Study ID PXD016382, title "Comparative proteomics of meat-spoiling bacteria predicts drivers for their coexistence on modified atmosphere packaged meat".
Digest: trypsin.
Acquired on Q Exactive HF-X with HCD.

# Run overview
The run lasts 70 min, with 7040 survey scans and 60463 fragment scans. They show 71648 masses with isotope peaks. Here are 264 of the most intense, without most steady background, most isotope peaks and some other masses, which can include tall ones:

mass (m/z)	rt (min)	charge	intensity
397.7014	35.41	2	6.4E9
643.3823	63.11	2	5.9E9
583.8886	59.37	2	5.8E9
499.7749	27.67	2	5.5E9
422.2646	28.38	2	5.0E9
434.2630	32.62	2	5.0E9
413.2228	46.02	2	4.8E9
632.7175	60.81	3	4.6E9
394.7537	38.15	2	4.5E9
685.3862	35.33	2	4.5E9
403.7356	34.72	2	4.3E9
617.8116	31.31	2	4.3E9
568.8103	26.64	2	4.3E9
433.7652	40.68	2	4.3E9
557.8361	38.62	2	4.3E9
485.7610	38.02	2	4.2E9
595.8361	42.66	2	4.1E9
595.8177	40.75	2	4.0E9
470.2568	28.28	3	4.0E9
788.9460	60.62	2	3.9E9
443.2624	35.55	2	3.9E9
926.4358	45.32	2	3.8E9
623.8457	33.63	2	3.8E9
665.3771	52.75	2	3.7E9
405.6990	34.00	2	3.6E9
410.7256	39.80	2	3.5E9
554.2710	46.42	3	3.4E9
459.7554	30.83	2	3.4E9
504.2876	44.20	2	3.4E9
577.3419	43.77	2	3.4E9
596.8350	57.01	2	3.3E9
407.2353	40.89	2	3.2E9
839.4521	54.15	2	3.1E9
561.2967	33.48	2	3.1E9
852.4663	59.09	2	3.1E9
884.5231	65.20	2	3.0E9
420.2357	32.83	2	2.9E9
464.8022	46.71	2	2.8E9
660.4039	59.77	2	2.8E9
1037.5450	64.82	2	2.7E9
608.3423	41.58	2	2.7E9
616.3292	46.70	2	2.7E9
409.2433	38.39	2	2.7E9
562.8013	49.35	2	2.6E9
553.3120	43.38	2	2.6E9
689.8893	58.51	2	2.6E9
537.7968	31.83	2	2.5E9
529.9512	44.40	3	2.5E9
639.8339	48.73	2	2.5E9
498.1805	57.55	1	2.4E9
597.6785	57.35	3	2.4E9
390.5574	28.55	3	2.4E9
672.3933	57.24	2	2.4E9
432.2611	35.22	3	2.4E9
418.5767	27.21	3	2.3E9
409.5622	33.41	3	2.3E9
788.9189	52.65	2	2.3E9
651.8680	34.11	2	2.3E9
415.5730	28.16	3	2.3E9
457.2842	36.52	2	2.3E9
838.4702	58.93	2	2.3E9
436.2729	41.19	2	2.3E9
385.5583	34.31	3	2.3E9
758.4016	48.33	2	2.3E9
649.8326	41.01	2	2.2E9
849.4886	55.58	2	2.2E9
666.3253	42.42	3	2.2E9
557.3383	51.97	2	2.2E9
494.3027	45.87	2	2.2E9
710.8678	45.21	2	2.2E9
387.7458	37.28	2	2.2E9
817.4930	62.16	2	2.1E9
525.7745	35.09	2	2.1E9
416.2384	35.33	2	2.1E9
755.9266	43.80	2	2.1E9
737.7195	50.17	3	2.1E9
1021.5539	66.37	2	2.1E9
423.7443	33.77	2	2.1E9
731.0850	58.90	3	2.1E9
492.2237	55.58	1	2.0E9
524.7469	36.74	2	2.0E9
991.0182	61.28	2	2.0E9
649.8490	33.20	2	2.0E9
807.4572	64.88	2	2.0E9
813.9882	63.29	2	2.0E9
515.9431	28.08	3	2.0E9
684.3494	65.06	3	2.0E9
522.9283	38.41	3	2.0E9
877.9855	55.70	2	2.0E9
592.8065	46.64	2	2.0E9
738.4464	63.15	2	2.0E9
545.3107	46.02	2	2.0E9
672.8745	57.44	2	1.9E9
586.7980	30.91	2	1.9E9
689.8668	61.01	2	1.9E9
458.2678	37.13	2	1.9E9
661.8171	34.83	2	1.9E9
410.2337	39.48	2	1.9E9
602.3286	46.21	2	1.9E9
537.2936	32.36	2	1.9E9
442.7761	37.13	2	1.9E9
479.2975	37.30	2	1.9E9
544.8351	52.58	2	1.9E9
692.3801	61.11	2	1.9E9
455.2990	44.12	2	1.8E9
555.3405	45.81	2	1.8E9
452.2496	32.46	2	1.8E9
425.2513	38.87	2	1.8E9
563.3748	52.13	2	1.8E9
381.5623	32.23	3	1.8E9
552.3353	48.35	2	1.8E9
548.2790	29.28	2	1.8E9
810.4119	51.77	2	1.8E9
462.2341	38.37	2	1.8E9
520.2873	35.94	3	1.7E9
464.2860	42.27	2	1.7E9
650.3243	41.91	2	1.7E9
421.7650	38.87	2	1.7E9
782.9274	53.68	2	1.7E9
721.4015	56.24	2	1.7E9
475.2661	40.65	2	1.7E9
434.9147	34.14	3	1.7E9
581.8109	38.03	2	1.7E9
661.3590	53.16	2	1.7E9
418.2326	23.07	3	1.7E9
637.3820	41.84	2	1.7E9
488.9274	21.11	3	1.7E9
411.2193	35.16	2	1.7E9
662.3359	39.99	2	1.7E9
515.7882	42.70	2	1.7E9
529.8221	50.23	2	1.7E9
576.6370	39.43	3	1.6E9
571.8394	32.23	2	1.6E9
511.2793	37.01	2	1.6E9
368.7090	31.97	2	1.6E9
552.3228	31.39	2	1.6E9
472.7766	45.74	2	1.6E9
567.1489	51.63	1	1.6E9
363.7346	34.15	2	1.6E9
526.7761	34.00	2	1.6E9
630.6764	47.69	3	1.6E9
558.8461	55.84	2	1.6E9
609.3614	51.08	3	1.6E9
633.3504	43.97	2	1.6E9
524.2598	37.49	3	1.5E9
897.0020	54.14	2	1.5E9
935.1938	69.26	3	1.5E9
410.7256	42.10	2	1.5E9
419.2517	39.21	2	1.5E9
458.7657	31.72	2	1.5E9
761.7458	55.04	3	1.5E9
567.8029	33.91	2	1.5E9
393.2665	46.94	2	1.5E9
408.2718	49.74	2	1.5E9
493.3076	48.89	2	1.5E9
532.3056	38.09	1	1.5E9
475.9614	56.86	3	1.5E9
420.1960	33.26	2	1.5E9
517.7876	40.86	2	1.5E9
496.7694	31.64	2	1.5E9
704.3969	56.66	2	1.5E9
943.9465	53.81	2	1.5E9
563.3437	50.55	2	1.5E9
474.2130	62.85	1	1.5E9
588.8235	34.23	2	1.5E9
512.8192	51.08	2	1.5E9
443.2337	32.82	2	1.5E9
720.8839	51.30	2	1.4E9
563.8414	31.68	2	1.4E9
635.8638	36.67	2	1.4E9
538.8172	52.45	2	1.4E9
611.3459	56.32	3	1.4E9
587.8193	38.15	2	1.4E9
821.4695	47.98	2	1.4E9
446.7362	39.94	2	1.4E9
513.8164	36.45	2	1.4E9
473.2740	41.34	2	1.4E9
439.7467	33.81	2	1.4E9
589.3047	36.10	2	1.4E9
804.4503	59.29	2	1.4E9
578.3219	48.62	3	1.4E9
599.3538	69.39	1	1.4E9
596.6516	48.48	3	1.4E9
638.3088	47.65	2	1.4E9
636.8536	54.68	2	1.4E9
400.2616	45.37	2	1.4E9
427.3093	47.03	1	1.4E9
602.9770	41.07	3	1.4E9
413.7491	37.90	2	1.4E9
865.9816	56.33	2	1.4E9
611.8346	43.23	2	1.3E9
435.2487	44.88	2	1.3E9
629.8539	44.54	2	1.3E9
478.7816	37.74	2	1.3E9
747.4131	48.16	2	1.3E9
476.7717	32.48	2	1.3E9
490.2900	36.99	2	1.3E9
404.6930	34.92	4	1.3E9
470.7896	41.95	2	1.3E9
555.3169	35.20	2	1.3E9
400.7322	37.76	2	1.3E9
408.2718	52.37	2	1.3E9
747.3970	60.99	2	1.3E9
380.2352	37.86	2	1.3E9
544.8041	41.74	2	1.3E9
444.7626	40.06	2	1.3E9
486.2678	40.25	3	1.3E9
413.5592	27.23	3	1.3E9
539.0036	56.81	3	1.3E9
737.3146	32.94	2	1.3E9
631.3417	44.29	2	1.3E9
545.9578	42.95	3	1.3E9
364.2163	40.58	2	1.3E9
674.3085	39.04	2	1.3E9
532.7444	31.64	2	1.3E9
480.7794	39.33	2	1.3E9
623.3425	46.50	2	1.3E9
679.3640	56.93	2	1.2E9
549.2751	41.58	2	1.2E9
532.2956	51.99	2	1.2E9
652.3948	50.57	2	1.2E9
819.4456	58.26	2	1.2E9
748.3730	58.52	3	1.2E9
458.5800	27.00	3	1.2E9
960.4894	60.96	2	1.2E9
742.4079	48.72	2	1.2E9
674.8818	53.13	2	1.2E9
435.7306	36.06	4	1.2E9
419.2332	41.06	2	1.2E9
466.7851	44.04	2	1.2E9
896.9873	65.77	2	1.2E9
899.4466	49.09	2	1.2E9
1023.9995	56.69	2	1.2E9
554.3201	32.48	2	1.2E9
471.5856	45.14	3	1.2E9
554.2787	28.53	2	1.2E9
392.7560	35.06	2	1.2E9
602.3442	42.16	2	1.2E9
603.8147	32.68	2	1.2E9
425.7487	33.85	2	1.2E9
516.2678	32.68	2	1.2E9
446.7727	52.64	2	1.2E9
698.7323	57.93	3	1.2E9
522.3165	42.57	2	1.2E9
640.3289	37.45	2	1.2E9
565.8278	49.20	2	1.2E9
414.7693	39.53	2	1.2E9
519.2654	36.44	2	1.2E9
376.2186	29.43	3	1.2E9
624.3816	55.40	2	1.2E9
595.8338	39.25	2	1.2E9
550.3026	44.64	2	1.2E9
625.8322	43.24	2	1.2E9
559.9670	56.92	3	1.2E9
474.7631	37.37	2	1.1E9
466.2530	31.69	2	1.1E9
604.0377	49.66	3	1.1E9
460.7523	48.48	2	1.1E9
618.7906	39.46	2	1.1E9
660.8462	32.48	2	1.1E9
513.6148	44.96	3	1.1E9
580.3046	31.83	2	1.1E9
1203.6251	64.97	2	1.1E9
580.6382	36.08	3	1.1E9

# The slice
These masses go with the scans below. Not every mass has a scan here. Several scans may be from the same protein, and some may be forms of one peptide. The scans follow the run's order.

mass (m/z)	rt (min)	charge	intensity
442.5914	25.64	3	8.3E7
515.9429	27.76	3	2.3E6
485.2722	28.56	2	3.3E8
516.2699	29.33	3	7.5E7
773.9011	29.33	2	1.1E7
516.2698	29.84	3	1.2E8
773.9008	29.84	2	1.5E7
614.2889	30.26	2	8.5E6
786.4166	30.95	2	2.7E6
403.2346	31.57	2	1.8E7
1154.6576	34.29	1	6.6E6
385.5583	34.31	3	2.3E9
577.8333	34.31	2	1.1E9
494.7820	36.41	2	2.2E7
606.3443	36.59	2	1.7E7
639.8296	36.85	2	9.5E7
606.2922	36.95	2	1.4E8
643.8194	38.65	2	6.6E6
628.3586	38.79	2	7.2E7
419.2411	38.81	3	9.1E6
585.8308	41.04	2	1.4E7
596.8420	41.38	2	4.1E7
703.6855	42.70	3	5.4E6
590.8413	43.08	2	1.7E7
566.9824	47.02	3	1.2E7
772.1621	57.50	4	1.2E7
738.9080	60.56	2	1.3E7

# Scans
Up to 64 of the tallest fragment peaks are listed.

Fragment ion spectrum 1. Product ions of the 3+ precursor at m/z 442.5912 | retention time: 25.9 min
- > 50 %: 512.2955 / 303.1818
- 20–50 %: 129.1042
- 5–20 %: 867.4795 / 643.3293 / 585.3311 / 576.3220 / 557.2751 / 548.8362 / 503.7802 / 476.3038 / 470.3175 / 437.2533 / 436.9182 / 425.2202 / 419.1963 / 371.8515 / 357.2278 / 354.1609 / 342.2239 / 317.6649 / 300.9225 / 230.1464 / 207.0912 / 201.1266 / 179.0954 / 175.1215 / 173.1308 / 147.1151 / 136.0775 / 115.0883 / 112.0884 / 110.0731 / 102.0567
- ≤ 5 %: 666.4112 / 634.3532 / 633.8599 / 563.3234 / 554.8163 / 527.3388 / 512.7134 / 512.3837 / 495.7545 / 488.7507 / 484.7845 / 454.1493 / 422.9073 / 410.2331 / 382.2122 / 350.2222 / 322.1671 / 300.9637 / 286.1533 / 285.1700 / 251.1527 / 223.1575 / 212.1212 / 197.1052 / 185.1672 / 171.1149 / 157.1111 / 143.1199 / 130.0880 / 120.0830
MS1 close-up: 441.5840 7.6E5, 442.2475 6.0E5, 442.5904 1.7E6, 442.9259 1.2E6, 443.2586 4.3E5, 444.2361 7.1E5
Best hit: RSLIGRPQDQR
Estimated confidence: 99%
Peak annotations: 112.0884 is imm R-NH3 | 143.1199 is internal IG-CO | 157.1111 is y1-H2O | 171.1149 is internal IG | 173.1308 is internal SL-CO | 175.1215 is y1 | 201.1266 is internal SL | 285.1700 is y2-H2O | 286.1533 is y2-NH3 | 303.1818 is y2 | 322.1671 is y5++ | 342.2239 is b6++ | 357.2278 is b3 | 436.9182 is precursor-NH3+++ | 437.2533 is precursor-NH3+++ 13C | 470.3175 is b4 | 503.7802 is b9-NH3++ | 512.2955 is b9++ | 527.3388 is b5 | 576.3220 is b10++ | 585.3311 is y10++ | 643.3293 is y5 | 666.4112 is b6-NH3

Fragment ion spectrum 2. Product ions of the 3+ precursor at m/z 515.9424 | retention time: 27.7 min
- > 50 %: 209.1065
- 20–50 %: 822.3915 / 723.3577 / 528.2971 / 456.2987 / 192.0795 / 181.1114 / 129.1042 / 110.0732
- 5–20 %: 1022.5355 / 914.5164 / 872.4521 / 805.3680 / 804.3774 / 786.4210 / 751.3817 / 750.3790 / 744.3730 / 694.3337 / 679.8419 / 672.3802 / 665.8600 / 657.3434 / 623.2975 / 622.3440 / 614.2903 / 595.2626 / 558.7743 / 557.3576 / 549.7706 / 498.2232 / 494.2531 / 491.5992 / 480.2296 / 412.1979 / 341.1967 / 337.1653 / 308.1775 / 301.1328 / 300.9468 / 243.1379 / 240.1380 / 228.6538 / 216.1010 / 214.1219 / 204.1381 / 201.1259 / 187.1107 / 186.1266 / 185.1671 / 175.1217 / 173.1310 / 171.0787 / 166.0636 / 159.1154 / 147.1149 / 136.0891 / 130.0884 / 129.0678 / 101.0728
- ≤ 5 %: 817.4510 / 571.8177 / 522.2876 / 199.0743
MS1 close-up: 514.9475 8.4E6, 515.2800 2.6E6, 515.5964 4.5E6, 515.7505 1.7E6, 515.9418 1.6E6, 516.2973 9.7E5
Best hit: TNSTVEKNDTPAIR
Estimated confidence: 99%
Peak annotations: 175.1217 is y1 | 199.0743 is b2-NH3 | 216.1010 is b2 | 228.6538 is y4++ | 456.2987 is y4 | 522.2876 is y9++ | 571.8177 is y10++ | 614.2903 is b6-H2O | 622.3440 is y11++ | 657.3434 is y12-NH3++ | 665.8600 is y12++ | 672.3802 is y6 | 786.4210 is y7 | 914.5164 is y8

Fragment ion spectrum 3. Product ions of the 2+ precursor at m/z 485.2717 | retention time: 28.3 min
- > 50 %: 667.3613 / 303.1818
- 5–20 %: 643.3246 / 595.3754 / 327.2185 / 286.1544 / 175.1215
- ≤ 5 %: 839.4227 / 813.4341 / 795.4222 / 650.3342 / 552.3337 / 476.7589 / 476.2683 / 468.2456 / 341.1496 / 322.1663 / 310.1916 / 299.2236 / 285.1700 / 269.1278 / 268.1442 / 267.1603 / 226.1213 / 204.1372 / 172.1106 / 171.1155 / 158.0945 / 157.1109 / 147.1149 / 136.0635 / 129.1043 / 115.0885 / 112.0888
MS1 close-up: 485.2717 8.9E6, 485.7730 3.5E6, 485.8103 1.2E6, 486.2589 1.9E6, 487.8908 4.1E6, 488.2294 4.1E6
Compared with scan 1, the neutral mass is about 356.22 Da lighter. The peaks in common include that scan's y1, y2, y5 and y5++. Shifted by that mass: that scan's b5 to 171.1155 (b2 here).
Best hit: IGRPQDQR
Estimated confidence: 98%
Peak annotations: 112.0888 is imm R-NH3 | 157.1109 is y1-H2O | 158.0945 is y1-NH3 | 171.1155 is b2 | 175.1215 is y1 | 226.1213 is internal PQ | 285.1700 is y2-H2O | 286.1544 is y2-NH3 | 299.2236 is a3 | 303.1818 is y2 | 310.1916 is b3-NH3 | 322.1663 is y5++ | 327.2185 is b3 | 341.1496 is internal PQD | 476.2683 is precursor-H2O++ | 476.7589 is precursor-NH3++ | 552.3337 is b5 | 643.3246 is y5 | 650.3342 is b6-NH3 | 667.3613 is b6 | 795.4222 is b7 | 839.4227 is y7-NH3

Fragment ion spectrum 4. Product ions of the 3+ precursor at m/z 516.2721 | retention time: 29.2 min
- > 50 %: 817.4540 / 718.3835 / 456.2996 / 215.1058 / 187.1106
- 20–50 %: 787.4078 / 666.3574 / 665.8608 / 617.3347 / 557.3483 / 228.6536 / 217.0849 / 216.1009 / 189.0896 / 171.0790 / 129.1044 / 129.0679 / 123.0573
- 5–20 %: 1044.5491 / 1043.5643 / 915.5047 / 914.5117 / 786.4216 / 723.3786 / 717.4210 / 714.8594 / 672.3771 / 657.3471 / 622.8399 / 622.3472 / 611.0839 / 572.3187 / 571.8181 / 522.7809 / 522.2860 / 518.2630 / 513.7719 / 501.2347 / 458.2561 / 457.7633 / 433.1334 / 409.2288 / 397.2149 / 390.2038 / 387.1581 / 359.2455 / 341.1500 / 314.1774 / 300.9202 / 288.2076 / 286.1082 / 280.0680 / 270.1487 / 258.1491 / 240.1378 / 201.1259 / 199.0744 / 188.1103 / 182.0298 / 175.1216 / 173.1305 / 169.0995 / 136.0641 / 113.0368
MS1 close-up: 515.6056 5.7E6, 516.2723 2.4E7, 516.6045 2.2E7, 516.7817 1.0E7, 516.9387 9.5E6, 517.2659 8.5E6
Relative to scan 2, the neutral mass is about 0.99 Da heavier. The peaks in common include that scan's y4++, y6, y7, y8, y9++, y10++, y11++ and y12++. Shifted by that mass: scan 2's b2 to 217.0849.
Best hit: TN(deam)STVEKNDTPAIR
Estimated confidence: 90%
Peak annotations: 175.1216 is y1 | 189.0896 is a2 | 199.0744 is b2-H2O | 217.0849 is b2 | 228.6536 is y4++ | 270.1487 is internal TPA | 286.1082 is b3-H2O | 288.2076 is y2 | 359.2455 is y3 | 387.1581 is b4-H2O | 456.2996 is y4 | 457.7633 is y8++ | 513.7719 is y9-NH3++ | 522.2860 is y9++ | 557.3483 is y5 | 571.8181 is y10++ | 622.3472 is y11++ | 657.3471 is y12-NH3++ | 665.8608 is y12++ | 672.3771 is y6 | 714.8594 is y13-NH3++ | 723.3786 is y13++ | 786.4216 is y7 | 914.5117 is y8 | 1043.5643 is y9

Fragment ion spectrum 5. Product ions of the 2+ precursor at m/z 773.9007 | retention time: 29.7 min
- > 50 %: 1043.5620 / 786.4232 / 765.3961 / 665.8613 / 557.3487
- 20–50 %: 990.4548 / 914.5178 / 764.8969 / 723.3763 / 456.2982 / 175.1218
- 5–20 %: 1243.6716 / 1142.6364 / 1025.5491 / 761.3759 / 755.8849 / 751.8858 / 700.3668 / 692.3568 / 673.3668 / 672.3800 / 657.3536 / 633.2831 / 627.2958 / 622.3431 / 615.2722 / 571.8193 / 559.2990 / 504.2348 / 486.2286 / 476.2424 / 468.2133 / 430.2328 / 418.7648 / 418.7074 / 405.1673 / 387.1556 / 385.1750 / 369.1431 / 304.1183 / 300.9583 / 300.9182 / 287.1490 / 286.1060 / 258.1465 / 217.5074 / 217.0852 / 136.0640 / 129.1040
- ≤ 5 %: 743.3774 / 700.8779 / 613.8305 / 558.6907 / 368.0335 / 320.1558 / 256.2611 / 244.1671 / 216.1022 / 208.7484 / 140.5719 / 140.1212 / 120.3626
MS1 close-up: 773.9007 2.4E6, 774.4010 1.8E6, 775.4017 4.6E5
Same neutral mass as scan 4, at another charge and at about the same time. The peaks in common include that scan's y6, y7, y8, y9, y10++, y11++, y12++ and y13++.
Best hit: TN(deam)STVEKNDTPAIR
Estimated confidence: 99%
Peak annotations: 175.1218 is y1 | 217.0852 is b2 | 258.1465 is internal EK | 286.1060 is b3-H2O | 304.1183 is b3 | 385.1750 is internal DTPA | 387.1556 is b4-H2O | 405.1673 is b4 | 456.2982 is y4 | 476.2424 is a5 | 486.2286 is b5-H2O | 504.2348 is b5 | 557.3487 is y5 | 571.8193 is y10++ | 613.8305 is y11-NH3++ | 615.2722 is b6-H2O | 622.3431 is y11++ | 633.2831 is b6 | 657.3536 is y12-NH3++ | 665.8613 is y12++ | 672.3800 is y6 | 723.3763 is y13++ | 743.3774 is b7-H2O | 761.3759 is b7 | 764.8969 is precursor-H2O++ | 765.3961 is precursor-NH3++ | 786.4232 is y7 | 914.5178 is y8 | 990.4548 is b9 | 1025.5491 is y9-H2O | 1043.5620 is y9 | 1142.6364 is y10 | 1243.6716 is y11

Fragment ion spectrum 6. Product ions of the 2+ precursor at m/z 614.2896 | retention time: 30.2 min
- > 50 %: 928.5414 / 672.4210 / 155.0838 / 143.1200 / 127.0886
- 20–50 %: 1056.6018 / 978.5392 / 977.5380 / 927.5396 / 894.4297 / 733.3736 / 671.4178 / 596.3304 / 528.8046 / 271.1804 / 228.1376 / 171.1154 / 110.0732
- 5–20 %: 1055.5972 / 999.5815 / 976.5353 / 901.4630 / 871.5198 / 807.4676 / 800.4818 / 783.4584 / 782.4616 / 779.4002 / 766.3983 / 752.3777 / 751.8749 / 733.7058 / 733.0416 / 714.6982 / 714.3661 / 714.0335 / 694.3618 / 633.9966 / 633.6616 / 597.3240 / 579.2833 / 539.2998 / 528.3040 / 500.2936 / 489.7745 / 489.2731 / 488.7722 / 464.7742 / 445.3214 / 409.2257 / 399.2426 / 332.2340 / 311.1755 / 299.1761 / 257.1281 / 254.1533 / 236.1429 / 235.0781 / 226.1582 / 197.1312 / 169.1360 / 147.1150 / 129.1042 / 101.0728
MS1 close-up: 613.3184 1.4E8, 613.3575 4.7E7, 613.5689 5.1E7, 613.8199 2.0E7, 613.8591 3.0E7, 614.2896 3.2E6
Best hit: M(ox)SVDSISETSR
Estimated confidence: 90%
Peak annotations: 235.0781 is b2 | 579.2833 is y5 | 779.4002 is y7 | 894.4297 is y8

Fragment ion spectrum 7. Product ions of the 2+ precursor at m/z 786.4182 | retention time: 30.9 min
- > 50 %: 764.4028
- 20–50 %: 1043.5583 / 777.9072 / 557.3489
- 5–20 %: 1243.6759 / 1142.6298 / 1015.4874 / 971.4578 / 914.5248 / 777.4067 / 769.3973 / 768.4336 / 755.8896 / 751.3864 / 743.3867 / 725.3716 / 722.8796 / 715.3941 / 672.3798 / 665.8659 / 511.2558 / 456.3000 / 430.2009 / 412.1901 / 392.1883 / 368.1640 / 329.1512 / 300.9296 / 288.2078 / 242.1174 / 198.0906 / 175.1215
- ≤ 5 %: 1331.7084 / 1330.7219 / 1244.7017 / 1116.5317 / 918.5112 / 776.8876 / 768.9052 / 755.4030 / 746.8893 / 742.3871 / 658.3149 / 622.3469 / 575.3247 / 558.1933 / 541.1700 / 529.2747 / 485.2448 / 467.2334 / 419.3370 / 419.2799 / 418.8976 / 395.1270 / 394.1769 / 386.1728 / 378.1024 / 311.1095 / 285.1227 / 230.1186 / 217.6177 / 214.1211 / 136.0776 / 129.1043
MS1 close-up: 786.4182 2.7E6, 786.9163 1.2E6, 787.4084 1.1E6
Against scan 2, this peptide measures about 26.02 Da heavier. Shared peaks include scan 2's y1, y4, y6, y8, y11++ and y12++. Shifted by that mass: that scan's b2 to 242.1174.
Best hit: (+26)-TNSTVEKNDTPAIR
Estimated confidence: 85%
Peak annotations: 175.1215 is y1 | 214.1211 is a2 | 242.1174 is b2 | 288.2078 is y2 | 329.1512 is b3 | 412.1901 is b4-H2O | 430.2009 is b4 | 456.3000 is y4 | 511.2558 is b5-H2O | 529.2747 is b5 | 557.3489 is y5 | 622.3469 is y11++ | 658.3149 is b6 | 665.8659 is y12++ | 672.3798 is y6 | 722.8796 is y13++ | 769.3973 is y7-NH3 | 777.4067 is precursor-H2O++ | 777.9072 is precursor-NH3++ | 914.5248 is y8 | 1015.4874 is b9 | 1043.5583 is y9 | 1116.5317 is b10 | 1142.6298 is y10 | 1243.6759 is y11 | 1330.7219 is y12

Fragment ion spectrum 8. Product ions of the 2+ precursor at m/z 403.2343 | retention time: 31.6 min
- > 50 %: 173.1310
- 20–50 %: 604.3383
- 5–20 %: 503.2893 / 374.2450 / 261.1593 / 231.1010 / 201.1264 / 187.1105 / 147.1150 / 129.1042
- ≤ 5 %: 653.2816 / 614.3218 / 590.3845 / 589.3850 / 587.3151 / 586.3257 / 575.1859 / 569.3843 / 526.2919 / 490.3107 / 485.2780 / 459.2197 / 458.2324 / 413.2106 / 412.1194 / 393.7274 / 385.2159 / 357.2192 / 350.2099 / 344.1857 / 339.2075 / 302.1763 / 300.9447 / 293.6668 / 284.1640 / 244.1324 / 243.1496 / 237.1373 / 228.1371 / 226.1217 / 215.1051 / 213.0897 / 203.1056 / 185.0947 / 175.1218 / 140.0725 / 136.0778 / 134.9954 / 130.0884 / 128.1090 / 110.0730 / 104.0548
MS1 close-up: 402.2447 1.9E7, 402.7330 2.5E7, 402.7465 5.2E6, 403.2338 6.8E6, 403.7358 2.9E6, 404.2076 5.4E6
Best hit: SLTELNK isolated at M+1
Estimated confidence: 99%
Peak annotations: 129.1042 is y1-H2O | 130.0884 is y1-NH3 | 147.1150 is y1 | 173.1310 is a2 | 201.1264 is b2 | 203.1056 is internal TE-CO | 213.0897 is internal TE-H2O | 228.1371 is internal LN | 231.1010 is internal TE | 243.1496 is y2-H2O | 244.1324 is y2-NH3 | 261.1593 is y2 | 284.1640 is b3-H2O | 293.6668 is y5-H2O++ | 302.1763 is b3 | 344.1857 is internal LTE | 350.2099 is y6-H2O++ | 357.2192 is y3-NH3 | 374.2450 is y3 | 393.7274 is precursor-H2O++ | 413.2106 is b4-H2O | 458.2324 is internal TELN | 485.2780 is y4-H2O | 503.2893 is y4 | 526.2919 is b5-H2O | 586.3257 is y5-H2O | 587.3151 is y5-NH3 | 604.3383 is y5

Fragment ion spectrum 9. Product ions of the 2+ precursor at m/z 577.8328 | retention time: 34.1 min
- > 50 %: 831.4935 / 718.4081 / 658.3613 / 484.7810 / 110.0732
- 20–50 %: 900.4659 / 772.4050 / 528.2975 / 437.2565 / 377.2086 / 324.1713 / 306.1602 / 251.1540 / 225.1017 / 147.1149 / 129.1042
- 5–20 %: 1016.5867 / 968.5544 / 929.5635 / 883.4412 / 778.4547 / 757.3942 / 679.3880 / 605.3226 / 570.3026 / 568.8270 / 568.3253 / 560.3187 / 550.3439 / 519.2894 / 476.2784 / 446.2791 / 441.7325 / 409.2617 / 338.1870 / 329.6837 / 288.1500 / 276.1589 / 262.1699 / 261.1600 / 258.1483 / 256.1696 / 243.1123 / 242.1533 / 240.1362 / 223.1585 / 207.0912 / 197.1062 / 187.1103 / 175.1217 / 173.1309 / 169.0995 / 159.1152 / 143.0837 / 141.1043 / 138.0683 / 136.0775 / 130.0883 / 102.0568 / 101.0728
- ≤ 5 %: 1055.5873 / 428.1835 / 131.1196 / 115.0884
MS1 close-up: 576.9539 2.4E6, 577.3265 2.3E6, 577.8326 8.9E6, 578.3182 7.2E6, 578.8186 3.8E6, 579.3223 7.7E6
Best hit: VSHLIEVTEK
Estimated confidence: 99%
Peak annotations: 102.0568 is imm E | 110.0732 is imm H | 129.1042 is y1-H2O | 130.0883 is y1-NH3 | 147.1149 is y1 | 159.1152 is a2 | 169.0995 is b2-H2O | 187.1103 is b2 | 197.1062 is internal SH-CO | 207.0912 is internal SH-H2O | 223.1585 is internal HL-CO | 225.1017 is internal SH | 251.1540 is internal HL | 258.1483 is y2-H2O | 276.1589 is y2 | 306.1602 is b3-H2O | 324.1713 is b3 | 338.1870 is internal SHL | 377.2086 is y3 | 409.2617 is a4 | 437.2565 is b4 | 476.2784 is y4 | 484.7810 is y8++ | 519.2894 is y9-H2O++ | 528.2975 is y9++ | 550.3439 is b5 | 568.8270 is precursor-H2O++ | 605.3226 is y5 | 679.3880 is b6 | 718.4081 is y6 | 778.4547 is b7 | 831.4935 is y7 | 968.5544 is y8 | 1055.5873 is y9
Probable co-eluting peptide: AAIQNPDASIR [z=2] - 143.0837 is b2 | 175.1217 is y1 | 256.1696 is b3 | 446.2791 is y4 | 658.3613 is y6 | 772.4050 is y7 | 900.4659 is y8

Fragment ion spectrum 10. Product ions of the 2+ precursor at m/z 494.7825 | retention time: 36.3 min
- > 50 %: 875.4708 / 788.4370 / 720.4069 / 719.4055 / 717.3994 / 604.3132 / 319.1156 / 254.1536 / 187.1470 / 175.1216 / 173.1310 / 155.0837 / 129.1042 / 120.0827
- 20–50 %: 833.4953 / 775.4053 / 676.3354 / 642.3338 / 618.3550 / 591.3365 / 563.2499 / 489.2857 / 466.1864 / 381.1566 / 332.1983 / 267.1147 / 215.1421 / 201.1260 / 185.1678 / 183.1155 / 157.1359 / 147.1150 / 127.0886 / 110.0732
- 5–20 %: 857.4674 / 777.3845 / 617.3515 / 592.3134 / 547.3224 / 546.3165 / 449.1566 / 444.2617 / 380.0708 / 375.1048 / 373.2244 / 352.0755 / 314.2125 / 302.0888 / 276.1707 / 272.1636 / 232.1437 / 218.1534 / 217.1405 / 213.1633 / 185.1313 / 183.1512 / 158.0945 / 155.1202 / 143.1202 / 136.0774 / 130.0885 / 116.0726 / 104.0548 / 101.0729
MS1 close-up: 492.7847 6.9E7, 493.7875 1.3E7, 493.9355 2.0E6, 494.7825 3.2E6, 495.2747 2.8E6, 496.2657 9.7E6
Best hit: LSAIDNVTR
Estimated confidence: 99%
Peak annotations: 158.0945 is y1-NH3 | 173.1310 is a2 | 175.1216 is y1 | 183.1155 is b2-H2O | 201.1260 is b2 | 254.1536 is b3-H2O | 272.1636 is b3 | 276.1707 is y2 | 489.2857 is y4 | 604.3132 is y5 | 717.3994 is y6 | 788.4370 is y7 | 857.4674 is y8-H2O | 875.4708 is y8
Probable co-eluting peptide: TLVIESDGR [z=2] - 215.1421 is b2 | 232.1437 is y2 | 314.2125 is b3 | 563.2499 is y5 | 676.3354 is y6 | 775.4053 is y7

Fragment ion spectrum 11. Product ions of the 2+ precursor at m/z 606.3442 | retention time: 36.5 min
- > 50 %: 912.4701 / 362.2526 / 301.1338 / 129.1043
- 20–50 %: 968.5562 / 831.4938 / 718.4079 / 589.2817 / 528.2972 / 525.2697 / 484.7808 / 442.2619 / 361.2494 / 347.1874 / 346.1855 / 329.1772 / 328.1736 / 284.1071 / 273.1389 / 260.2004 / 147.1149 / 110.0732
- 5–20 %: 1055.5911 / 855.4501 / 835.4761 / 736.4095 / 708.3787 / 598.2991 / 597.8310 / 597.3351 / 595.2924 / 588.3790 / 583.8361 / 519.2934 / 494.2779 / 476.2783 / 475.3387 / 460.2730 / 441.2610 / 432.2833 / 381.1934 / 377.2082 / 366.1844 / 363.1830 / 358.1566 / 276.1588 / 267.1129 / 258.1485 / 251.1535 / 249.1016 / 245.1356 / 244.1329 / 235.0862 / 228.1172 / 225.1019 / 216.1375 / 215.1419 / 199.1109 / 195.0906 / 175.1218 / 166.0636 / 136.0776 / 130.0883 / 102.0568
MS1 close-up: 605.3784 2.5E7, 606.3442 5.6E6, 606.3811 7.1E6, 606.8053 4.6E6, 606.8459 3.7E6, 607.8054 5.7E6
Against scan 9, this peptide measures about 57.02 Da heavier. Shared peaks include that scan's y3, y4, y6, y7, y8, y8++, y9 and y9++. Shifted by that mass: scan 9's b2 to 244.1329, b3 to 381.1934, b4 to 494.2779, b6 to 736.4095, b7 to 835.4761.
Best hit: (cam)-VSHLIEVTEK
Estimated confidence: 80%
Peak annotations: 102.0568 is imm E | 110.0732 is imm H | 129.1043 is a1 | 130.0883 is y1-NH3 | 147.1149 is y1 | 216.1375 is a2 | 244.1329 is b2 | 258.1485 is y2-H2O | 276.1588 is y2 | 363.1830 is b3-H2O | 377.2082 is y3 | 381.1934 is b3 | 476.2783 is y4 | 484.7808 is y8++ | 494.2779 is b4 | 519.2934 is y9-H2O++ | 528.2972 is y9++ | 597.3351 is precursor-H2O++ | 597.8310 is precursor-NH3++ | 718.4079 is y6 | 736.4095 is b6 | 831.4938 is y7 | 835.4761 is b7 | 968.5562 is y8 | 1055.5911 is y9

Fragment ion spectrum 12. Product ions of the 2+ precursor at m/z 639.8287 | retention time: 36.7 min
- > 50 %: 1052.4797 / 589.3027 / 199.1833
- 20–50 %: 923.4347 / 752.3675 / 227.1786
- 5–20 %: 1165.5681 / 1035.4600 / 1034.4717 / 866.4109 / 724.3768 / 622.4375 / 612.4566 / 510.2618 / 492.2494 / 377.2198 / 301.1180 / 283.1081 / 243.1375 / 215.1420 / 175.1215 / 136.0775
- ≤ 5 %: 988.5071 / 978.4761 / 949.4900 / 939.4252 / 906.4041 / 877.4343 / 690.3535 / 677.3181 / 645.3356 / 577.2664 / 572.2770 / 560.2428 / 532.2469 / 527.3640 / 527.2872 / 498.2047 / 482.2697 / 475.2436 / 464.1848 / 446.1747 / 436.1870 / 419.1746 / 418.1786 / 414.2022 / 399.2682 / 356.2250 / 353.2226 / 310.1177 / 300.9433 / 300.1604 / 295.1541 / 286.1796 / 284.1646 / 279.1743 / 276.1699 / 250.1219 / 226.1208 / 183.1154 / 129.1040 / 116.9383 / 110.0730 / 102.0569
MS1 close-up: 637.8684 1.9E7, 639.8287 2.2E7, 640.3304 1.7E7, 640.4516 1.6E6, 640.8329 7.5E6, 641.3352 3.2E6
Best hit: LLEGNYPDTTR
Estimated confidence: 99%
Peak annotations: 102.0569 is imm E | 136.0775 is imm Y | 175.1215 is y1 | 199.1833 is a2 | 215.1420 is internal LE-CO | 227.1786 is b2 | 243.1375 is internal LE | 276.1699 is y2 | 283.1081 is internal EGN-H2O | 295.1541 is y5++ | 300.1604 is internal LEG | 301.1180 is internal EGN | 356.2250 is b3 | 377.2198 is y3 | 414.2022 is internal LEGN | 464.1848 is internal EGNY | 492.2494 is y4 | 510.2618 is b5-NH3 | 527.2872 is b5 | 572.2770 is y5-NH3 | 589.3027 is y5 | 690.3535 is b6 | 752.3675 is y6 | 866.4109 is y7 | 906.4041 is y8-NH3 | 923.4347 is y8 | 1034.4717 is y9-H2O | 1035.4600 is y9-NH3 | 1052.4797 is y9 | 1165.5681 is y10

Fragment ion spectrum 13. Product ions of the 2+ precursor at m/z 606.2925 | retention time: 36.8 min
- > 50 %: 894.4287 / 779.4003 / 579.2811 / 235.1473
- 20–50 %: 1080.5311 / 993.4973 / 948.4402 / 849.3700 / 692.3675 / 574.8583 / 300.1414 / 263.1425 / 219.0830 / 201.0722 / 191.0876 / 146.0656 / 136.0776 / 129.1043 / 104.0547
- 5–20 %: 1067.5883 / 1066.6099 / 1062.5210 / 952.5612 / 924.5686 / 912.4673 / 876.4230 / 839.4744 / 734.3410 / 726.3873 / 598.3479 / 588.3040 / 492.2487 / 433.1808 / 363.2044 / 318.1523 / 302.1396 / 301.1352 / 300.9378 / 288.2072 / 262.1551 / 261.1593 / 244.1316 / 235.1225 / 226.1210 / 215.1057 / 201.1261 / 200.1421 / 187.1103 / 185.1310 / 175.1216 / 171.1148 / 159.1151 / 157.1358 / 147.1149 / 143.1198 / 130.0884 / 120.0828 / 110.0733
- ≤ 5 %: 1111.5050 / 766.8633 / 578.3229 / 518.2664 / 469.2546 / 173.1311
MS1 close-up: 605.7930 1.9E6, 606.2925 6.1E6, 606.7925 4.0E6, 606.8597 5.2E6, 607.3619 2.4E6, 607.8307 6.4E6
Compared with scan 6, this peptide measures about 15.99 Da lighter. Shared peaks include that scan's y5, y7 and y8. Shifted by that mass: that scan's b2 to 219.0830.
Best hit: MSVDSISETSR
Estimated confidence: 99%
Peak annotations: 104.0547 is imm M | 159.1151 is internal SV-CO | 173.1311 is internal SI-CO | 175.1216 is y1 | 187.1103 is internal SV | 191.0876 is a2 | 201.0722 is b2-H2O | 201.1261 is internal SI | 215.1057 is internal VD | 219.0830 is b2 | 262.1551 is y2 | 300.1414 is b3-H2O | 302.1396 is internal SVD | 318.1523 is b3 | 363.2044 is y3 | 433.1808 is b4 | 492.2487 is y4 | 579.2811 is y5 | 692.3675 is y6 | 779.4003 is y7 | 849.3700 is b8 | 876.4230 is y8-H2O | 894.4287 is y8 | 993.4973 is y9 | 1062.5210 is y10-H2O | 1080.5311 is y10

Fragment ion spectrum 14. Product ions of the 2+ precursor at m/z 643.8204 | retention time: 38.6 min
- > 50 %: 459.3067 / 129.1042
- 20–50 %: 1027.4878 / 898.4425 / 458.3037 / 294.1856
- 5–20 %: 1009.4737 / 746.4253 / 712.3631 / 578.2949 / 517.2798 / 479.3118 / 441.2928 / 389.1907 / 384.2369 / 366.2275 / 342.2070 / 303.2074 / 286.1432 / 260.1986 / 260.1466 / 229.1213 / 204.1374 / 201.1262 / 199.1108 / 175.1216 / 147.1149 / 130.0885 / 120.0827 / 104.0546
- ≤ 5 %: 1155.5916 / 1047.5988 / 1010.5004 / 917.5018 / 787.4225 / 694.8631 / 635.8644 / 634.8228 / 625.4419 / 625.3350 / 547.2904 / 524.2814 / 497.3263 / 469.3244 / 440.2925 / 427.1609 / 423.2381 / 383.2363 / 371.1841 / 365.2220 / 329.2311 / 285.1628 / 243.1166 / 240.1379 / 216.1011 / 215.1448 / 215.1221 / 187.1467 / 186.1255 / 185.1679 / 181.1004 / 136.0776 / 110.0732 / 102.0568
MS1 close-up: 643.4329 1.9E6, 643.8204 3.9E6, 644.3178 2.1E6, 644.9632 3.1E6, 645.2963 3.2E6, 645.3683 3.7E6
Best hit: MKEWSTTEFK
Estimated confidence: 99%
Peak annotations: 102.0568 is imm E | 104.0546 is imm M | 120.0827 is imm F | 129.1042 is y1-H2O | 130.0885 is y1-NH3 | 147.1149 is y1 | 243.1166 is b2-NH3 | 260.1466 is b2 | 294.1856 is y2 | 371.1841 is b3-H2O | 389.1907 is b3 | 524.2814 is y4 | 578.2949 is y9++ | 712.3631 is y6 | 898.4425 is y7 | 1009.4737 is y8-H2O | 1027.4878 is y8 | 1155.5916 is y9

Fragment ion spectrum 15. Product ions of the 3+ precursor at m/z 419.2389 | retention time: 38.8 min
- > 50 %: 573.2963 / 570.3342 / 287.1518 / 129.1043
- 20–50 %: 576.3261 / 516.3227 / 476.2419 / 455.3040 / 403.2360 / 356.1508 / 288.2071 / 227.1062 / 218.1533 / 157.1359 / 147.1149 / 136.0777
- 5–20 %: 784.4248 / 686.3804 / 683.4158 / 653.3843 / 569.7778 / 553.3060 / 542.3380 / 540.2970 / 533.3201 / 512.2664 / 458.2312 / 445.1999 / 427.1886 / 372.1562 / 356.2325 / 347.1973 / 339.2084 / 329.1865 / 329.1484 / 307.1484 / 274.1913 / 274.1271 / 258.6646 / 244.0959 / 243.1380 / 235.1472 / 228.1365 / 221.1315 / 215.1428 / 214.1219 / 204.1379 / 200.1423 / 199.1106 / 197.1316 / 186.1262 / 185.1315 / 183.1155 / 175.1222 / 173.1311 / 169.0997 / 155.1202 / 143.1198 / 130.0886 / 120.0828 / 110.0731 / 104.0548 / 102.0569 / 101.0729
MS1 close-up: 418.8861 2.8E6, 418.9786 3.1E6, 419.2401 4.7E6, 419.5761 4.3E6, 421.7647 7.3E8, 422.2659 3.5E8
Best hit: KINVDLPEEAK
Estimated confidence: 90%
Peak annotations: 102.0569 is imm E | 129.1043 is y1-H2O | 130.0886 is y1-NH3 | 147.1149 is y1 | 200.1423 is y2-H2O | 218.1533 is y2 | 287.1518 is y5++ | 329.1484 is internal NVD | 329.1865 is y3-H2O | 339.2084 is b3-NH3 | 347.1973 is y3 | 356.1508 is internal PEE | 356.2325 is b3 | 427.1886 is internal PEEA | 455.3040 is b4 | 458.2312 is y4-H2O | 476.2419 is y4 | 542.3380 is a5 | 553.3060 is b5-NH3 | 570.3342 is b5 | 573.2963 is y5 | 683.4158 is b6 | 686.3804 is y6
Probable co-eluting peptide: VNEQMLHDLR [z=3] - 175.1222 is y1 | 214.1219 is b2 | 288.2071 is y2 | 403.2360 is y3 | 540.2970 is y4 | 653.3843 is y5 | 784.4248 is y6

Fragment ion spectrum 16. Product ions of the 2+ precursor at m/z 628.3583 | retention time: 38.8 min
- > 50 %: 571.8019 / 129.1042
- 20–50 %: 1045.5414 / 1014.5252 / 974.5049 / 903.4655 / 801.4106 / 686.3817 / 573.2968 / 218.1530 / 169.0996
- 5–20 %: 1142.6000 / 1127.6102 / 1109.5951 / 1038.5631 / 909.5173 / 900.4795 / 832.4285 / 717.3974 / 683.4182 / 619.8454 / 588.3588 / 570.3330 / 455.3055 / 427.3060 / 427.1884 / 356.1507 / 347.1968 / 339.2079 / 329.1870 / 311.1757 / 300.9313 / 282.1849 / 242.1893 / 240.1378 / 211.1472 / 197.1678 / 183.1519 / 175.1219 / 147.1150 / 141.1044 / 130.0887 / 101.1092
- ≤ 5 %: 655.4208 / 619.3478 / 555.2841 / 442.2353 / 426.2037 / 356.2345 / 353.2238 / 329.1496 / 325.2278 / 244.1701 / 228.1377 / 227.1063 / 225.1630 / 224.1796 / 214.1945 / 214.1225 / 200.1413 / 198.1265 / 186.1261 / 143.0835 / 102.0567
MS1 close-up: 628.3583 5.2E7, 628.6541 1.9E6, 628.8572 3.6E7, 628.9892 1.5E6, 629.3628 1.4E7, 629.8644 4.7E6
The same neutral mass as scan 15, in a different charge state and at about the same time. Recurring here: scan 15's b4, b5, b6, y1, y2, y3, y5 and y6.
Best hit: KINVDLPEEAK
Estimated confidence: 99%
Peak annotations: 101.1092 is a1 | 102.0567 is imm E | 129.1042 is y1-H2O | 130.0887 is y1-NH3 | 147.1150 is y1 | 200.1413 is y2-H2O | 214.1945 is a2 | 218.1530 is y2 | 224.1796 is b2-H2O | 225.1630 is b2-NH3 | 242.1893 is b2 | 329.1496 is internal NVD | 329.1870 is y3-H2O | 339.2079 is b3-NH3 | 347.1968 is y3 | 356.1507 is internal PEE | 356.2345 is b3 | 427.1884 is internal PEEA | 427.3060 is a4 | 442.2353 is y8-NH3++ | 455.3055 is b4 | 555.2841 is y5-H2O | 570.3330 is b5 | 573.2968 is y5 | 619.3478 is precursor-H2O++ | 619.8454 is precursor-NH3++ | 655.4208 is a6 | 683.4182 is b6 | 686.3817 is y6 | 801.4106 is y7 | 900.4795 is y8 | 909.5173 is b8 | 1014.5252 is y9 | 1038.5631 is b9 | 1109.5951 is b10 | 1127.6102 is y10
Probable co-eluting peptide: IPAAADENSLVR [z=2] - 175.1219 is y1 | 211.1472 is b2 | 282.1849 is b3 | 353.2238 is b4 | 588.3588 is y5 | 717.3974 is y6 | 832.4285 is y7 | 903.4655 is y8 | 974.5049 is y9 | 1045.5414 is y10 | 1142.6000 is y11

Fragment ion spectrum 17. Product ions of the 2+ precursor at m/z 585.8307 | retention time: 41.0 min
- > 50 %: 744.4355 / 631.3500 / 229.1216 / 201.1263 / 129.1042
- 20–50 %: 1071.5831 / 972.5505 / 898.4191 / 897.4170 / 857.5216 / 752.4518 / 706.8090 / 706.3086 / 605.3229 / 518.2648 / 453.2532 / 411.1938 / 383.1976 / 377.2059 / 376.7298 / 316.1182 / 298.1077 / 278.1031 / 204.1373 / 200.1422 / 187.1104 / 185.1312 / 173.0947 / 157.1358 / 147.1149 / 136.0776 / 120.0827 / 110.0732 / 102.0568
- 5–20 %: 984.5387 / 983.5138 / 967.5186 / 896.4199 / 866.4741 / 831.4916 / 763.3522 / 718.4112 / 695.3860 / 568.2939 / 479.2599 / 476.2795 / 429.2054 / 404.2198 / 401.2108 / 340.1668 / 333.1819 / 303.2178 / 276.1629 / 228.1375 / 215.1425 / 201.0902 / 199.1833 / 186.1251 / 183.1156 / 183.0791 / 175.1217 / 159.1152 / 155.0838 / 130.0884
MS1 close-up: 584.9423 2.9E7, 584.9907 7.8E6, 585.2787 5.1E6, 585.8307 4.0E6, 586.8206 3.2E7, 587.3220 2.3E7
Against scan 9, the neutral mass is about 16.00 Da heavier. The peaks in common include that scan's b2, y1, y2, y3, y4, y5, y6 and y7. Shifted by that mass: that scan's b3 to 340.1668, b4 to 453.2532, b6 to 695.3860, y8 to 984.5387, y9 to 1071.5831.
Best hit: VSH(ox)LIEVTEK
Estimated confidence: 90%
Peak annotations: 102.0568 is imm E | 110.0732 is imm H | 129.1042 is y1-H2O | 130.0884 is y1-NH3 | 147.1149 is y1 | 159.1152 is a2 | 187.1104 is b2 | 276.1629 is y2 | 340.1668 is b3 | 377.2059 is y3 | 453.2532 is b4 | 476.2795 is y4 | 605.3229 is y5 | 695.3860 is b6 | 718.4112 is y6 | 831.4916 is y7 | 967.5186 is y8-NH3 | 984.5387 is y8 | 1071.5831 is y9

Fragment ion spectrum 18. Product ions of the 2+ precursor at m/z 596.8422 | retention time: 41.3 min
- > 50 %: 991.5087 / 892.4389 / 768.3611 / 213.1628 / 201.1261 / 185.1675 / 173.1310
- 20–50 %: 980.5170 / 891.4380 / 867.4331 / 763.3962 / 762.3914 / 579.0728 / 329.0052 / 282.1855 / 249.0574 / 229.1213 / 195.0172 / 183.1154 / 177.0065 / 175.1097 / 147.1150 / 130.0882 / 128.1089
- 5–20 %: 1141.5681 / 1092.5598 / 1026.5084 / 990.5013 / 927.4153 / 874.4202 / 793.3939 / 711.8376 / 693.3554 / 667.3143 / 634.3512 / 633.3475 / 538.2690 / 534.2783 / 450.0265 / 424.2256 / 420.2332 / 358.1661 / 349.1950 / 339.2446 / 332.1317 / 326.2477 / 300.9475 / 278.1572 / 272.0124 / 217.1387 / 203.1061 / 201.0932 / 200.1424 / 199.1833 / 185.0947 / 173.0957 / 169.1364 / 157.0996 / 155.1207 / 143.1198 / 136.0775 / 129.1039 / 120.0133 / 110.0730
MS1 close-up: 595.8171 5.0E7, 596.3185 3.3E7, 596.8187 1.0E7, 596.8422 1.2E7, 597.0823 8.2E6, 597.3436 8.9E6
Best hit: VLIVTENGYGK
Estimated confidence: 99%
Peak annotations: 129.1039 is y1-H2O | 130.0882 is y1-NH3 | 136.0775 is imm Y | 147.1150 is y1 | 185.1675 is a2 | 213.1628 is b2 | 326.2477 is b3 | 424.2256 is y4 | 538.2690 is y5 | 667.3143 is y6 | 768.3611 is y7 | 867.4331 is y8 | 980.5170 is y9
Probable co-eluting peptide: VTVEEVNAAMK [z=2] - 201.1261 is b2 | 278.1572 is y2 | 349.1950 is y3 | 420.2332 is y4 | 534.2783 is y5 | 633.3475 is y6 | 762.3914 is y7 | 891.4380 is y8 | 990.5013 is y9

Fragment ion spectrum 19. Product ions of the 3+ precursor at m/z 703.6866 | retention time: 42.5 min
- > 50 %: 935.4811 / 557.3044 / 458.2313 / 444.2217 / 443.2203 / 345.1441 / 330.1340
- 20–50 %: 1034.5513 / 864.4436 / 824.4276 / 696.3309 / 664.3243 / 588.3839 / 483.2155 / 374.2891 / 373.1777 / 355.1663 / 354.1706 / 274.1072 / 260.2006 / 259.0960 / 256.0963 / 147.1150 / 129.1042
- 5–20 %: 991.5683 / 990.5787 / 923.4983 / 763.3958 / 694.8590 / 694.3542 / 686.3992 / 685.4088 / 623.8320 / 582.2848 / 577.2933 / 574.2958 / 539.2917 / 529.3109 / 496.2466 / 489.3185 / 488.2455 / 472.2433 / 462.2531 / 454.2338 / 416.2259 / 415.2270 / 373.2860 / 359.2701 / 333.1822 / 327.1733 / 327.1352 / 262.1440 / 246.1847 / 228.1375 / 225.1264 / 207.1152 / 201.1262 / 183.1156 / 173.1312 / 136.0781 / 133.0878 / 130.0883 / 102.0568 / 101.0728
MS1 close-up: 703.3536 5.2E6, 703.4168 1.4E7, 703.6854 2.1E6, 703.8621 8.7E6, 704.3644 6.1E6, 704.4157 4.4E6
Best hit: LNEEDYVVGM(ox)EVVKPEDK
Estimated confidence: 90%
Peak annotations: 102.0568 is imm E | 129.1042 is y1-H2O | 130.0883 is y1-NH3 | 136.0781 is imm Y | 147.1150 is y1 | 228.1375 is b2 | 262.1440 is y2 | 373.1777 is y3-H2O | 488.2455 is y4 | 574.2958 is y10++ | 623.8320 is y11++

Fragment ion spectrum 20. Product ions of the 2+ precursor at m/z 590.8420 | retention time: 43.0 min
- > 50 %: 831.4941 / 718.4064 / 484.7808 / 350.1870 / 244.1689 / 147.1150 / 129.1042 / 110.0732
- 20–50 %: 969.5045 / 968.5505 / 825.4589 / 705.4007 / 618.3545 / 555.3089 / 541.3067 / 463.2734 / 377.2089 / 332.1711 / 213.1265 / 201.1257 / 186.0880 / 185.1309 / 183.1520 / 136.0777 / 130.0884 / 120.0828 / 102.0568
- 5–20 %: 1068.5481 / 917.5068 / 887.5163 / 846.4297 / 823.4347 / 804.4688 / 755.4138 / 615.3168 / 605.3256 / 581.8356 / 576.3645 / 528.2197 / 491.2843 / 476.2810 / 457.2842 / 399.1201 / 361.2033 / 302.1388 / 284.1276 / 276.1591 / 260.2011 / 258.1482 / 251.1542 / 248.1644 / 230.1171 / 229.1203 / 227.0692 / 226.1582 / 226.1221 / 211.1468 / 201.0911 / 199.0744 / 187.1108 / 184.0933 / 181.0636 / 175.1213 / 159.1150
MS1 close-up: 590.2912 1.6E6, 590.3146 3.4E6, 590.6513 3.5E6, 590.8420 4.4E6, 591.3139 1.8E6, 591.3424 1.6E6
Relative to scan 9, this peptide measures about 26.02 Da heavier. Shared peaks include that scan's y2, y3, y4, y5, y6, y7, y8 and y8++. Moved by the same mass: that scan's b2 to 213.1265, b3 to 350.1870, b4 to 463.2734, b5 to 576.3645, b6 to 705.4007.
Best hit: (+26)-VSHLIEVTEK
Estimated confidence: 65%
Peak annotations: 102.0568 is imm E | 110.0732 is imm H | 129.1042 is y1-H2O | 130.0884 is y1-NH3 | 147.1150 is y1 | 185.1309 is a2 | 201.1257 is internal VT | 213.1265 is b2 | 229.1203 is internal EV | 251.1542 is internal HL | 258.1482 is y2-H2O | 276.1591 is y2 | 350.1870 is b3 | 377.2089 is y3 | 463.2734 is b4 | 476.2810 is y4 | 484.7808 is y8++ | 576.3645 is b5 | 581.8356 is precursor-H2O++ | 605.3256 is y5 | 705.4007 is b6 | 718.4064 is y6 | 804.4688 is b7 | 831.4941 is y7 | 887.5163 is b8-H2O | 968.5505 is y8

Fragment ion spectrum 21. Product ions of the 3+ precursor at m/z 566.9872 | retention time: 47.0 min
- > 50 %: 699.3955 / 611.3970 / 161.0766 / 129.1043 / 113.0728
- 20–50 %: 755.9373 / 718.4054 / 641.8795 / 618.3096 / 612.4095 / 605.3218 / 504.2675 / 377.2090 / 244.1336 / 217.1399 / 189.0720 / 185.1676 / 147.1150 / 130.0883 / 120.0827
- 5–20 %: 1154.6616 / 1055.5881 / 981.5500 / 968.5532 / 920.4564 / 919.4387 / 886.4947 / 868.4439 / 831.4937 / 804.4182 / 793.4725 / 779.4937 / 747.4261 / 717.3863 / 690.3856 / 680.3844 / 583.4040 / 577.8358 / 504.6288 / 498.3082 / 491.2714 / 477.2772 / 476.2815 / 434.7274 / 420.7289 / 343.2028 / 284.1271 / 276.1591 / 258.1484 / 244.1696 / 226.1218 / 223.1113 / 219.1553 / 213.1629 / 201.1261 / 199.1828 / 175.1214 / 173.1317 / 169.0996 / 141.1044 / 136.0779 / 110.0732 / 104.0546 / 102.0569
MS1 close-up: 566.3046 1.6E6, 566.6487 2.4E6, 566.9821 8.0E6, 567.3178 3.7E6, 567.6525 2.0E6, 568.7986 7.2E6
Compared with scan 9, the neutral mass is about 544.29 Da heavier. The peaks in common include that scan's y2, y3, y4, y5, y6, y7, y8 and y9. Shifted by that mass: scan 9's b3 to 868.4439 (b8 here).
Best hit: GMIN(deam)KVSHLIEVTEK
Estimated confidence: 90%
Peak annotations: 102.0569 is imm E | 104.0546 is imm M | 110.0732 is imm H | 129.1043 is y1-H2O | 130.0883 is y1-NH3 | 147.1150 is y1 | 161.0766 is a2 | 173.1317 is internal VT-CO | 189.0720 is b2 | 201.1261 is internal VT | 244.1336 is internal N(deam)K | 258.1484 is y2-H2O | 276.1591 is y2 | 343.2028 is internal N(deam)KV | 377.2090 is y3 | 434.7274 is b8++ | 476.2815 is y4 | 491.2714 is b9++ | 577.8358 is y10++ | 605.3218 is y5 | 641.8795 is y11++ | 690.3856 is y12-H2O++ | 699.3955 is y12++ | 718.4054 is y6 | 747.4261 is y13-NH3++ | 755.9373 is y13++ | 831.4937 is y7 | 868.4439 is b8 | 968.5532 is y8 | 1055.5881 is y9 | 1154.6616 is y10

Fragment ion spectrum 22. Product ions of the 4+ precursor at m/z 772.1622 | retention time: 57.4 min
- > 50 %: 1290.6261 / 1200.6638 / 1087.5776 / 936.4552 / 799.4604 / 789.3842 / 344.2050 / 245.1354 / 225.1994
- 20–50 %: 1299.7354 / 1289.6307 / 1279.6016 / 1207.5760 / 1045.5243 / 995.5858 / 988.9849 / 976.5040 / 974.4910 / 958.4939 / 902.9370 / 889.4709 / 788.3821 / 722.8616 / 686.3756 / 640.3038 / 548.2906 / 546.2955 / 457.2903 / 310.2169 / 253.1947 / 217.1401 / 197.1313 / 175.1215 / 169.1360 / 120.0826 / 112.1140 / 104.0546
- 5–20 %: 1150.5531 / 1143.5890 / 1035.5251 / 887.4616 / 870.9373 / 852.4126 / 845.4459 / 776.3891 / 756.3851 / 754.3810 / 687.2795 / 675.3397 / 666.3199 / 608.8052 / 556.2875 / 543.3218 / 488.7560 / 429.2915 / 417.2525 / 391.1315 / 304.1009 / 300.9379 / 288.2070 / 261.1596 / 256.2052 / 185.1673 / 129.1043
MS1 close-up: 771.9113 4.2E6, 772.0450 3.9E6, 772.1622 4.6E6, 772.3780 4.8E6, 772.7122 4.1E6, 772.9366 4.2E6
Best hit: unidentified

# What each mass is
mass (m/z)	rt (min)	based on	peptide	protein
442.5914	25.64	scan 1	RSLIGRPQDQR	rpmD
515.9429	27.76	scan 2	TNSTVEKNDTPAIR	rpmD
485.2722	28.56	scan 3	IGRPQDQR	rpmD
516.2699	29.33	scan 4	TN(deam)STVEKNDTPAIR	rpmD
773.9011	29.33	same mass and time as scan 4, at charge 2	TN(deam)STVEKNDTPAIR	rpmD
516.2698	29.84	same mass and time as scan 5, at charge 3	TN(deam)STVEKNDTPAIR	rpmD
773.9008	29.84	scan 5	TN(deam)STVEKNDTPAIR	rpmD
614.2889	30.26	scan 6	M(ox)SVDSISETSR	gyrA
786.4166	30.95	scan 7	(+26)-TNSTVEKNDTPAIR	rpmD
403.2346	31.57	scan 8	SLTELNK isolated at M+1	dnaN
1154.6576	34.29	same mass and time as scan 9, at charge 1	VSHLIEVTEK	rpmD
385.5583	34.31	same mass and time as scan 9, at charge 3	VSHLIEVTEK	rpmD
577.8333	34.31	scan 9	VSHLIEVTEK	rpmD
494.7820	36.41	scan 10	LSAIDNVTR	Thioredoxin (A0A1D2KTQ6)
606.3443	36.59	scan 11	(cam)-VSHLIEVTEK (uncertain)	rpmD, if the peptide is right
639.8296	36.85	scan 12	LLEGNYPDTTR	dnaN
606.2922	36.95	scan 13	MSVDSISETSR	gyrA
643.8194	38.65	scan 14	MKEWSTTEFK	Thioredoxin (A0A1D2KTQ6)
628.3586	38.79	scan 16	KINVDLPEEAK	dnaN
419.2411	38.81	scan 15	KINVDLPEEAK	dnaN
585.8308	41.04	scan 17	VSH(ox)LIEVTEK	rpmD
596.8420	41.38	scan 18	VLIVTENGYGK	gyrA
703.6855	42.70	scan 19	LNEEDYVVGM(ox)EVVKPEDK	gyrA
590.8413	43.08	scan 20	(+26)-VSHLIEVTEK (uncertain)	rpmD, if the peptide is right
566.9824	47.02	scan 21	GMIN(deam)KVSHLIEVTEK	rpmD
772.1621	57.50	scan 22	not assigned	-
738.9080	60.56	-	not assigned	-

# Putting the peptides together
- Scans 1, 2, 3, 4, 5, 7, 9, 17 and 21: 5 peptides of Large ribosomal subunit protein uL30 (rpmD, A0A1D2L5G8). These scans cover residues 11-21 and 32-60 of its 60 residues. Scans 11 and 20 may belong here too.
- Scans 6, 13, 18 and 19: 3 peptides of DNA gyrase subunit A (gyrA, A0A2X0Q2P5). These scans cover residues 693-721 and 774-784 of its 847 residues.
- Scans 8, 12, 15 and 16: 3 peptides of Beta sliding clamp (dnaN, A0A2X0S664). These scans cover residues 188-198, 207-213 and 244-254 of its 381 residues.
- Scans 10 and 14: 2 peptides of Thioredoxin (CNY62_08200, A0A1D2KTQ6). These scans cover residues 1-10 and 85-93 of its 103 residues.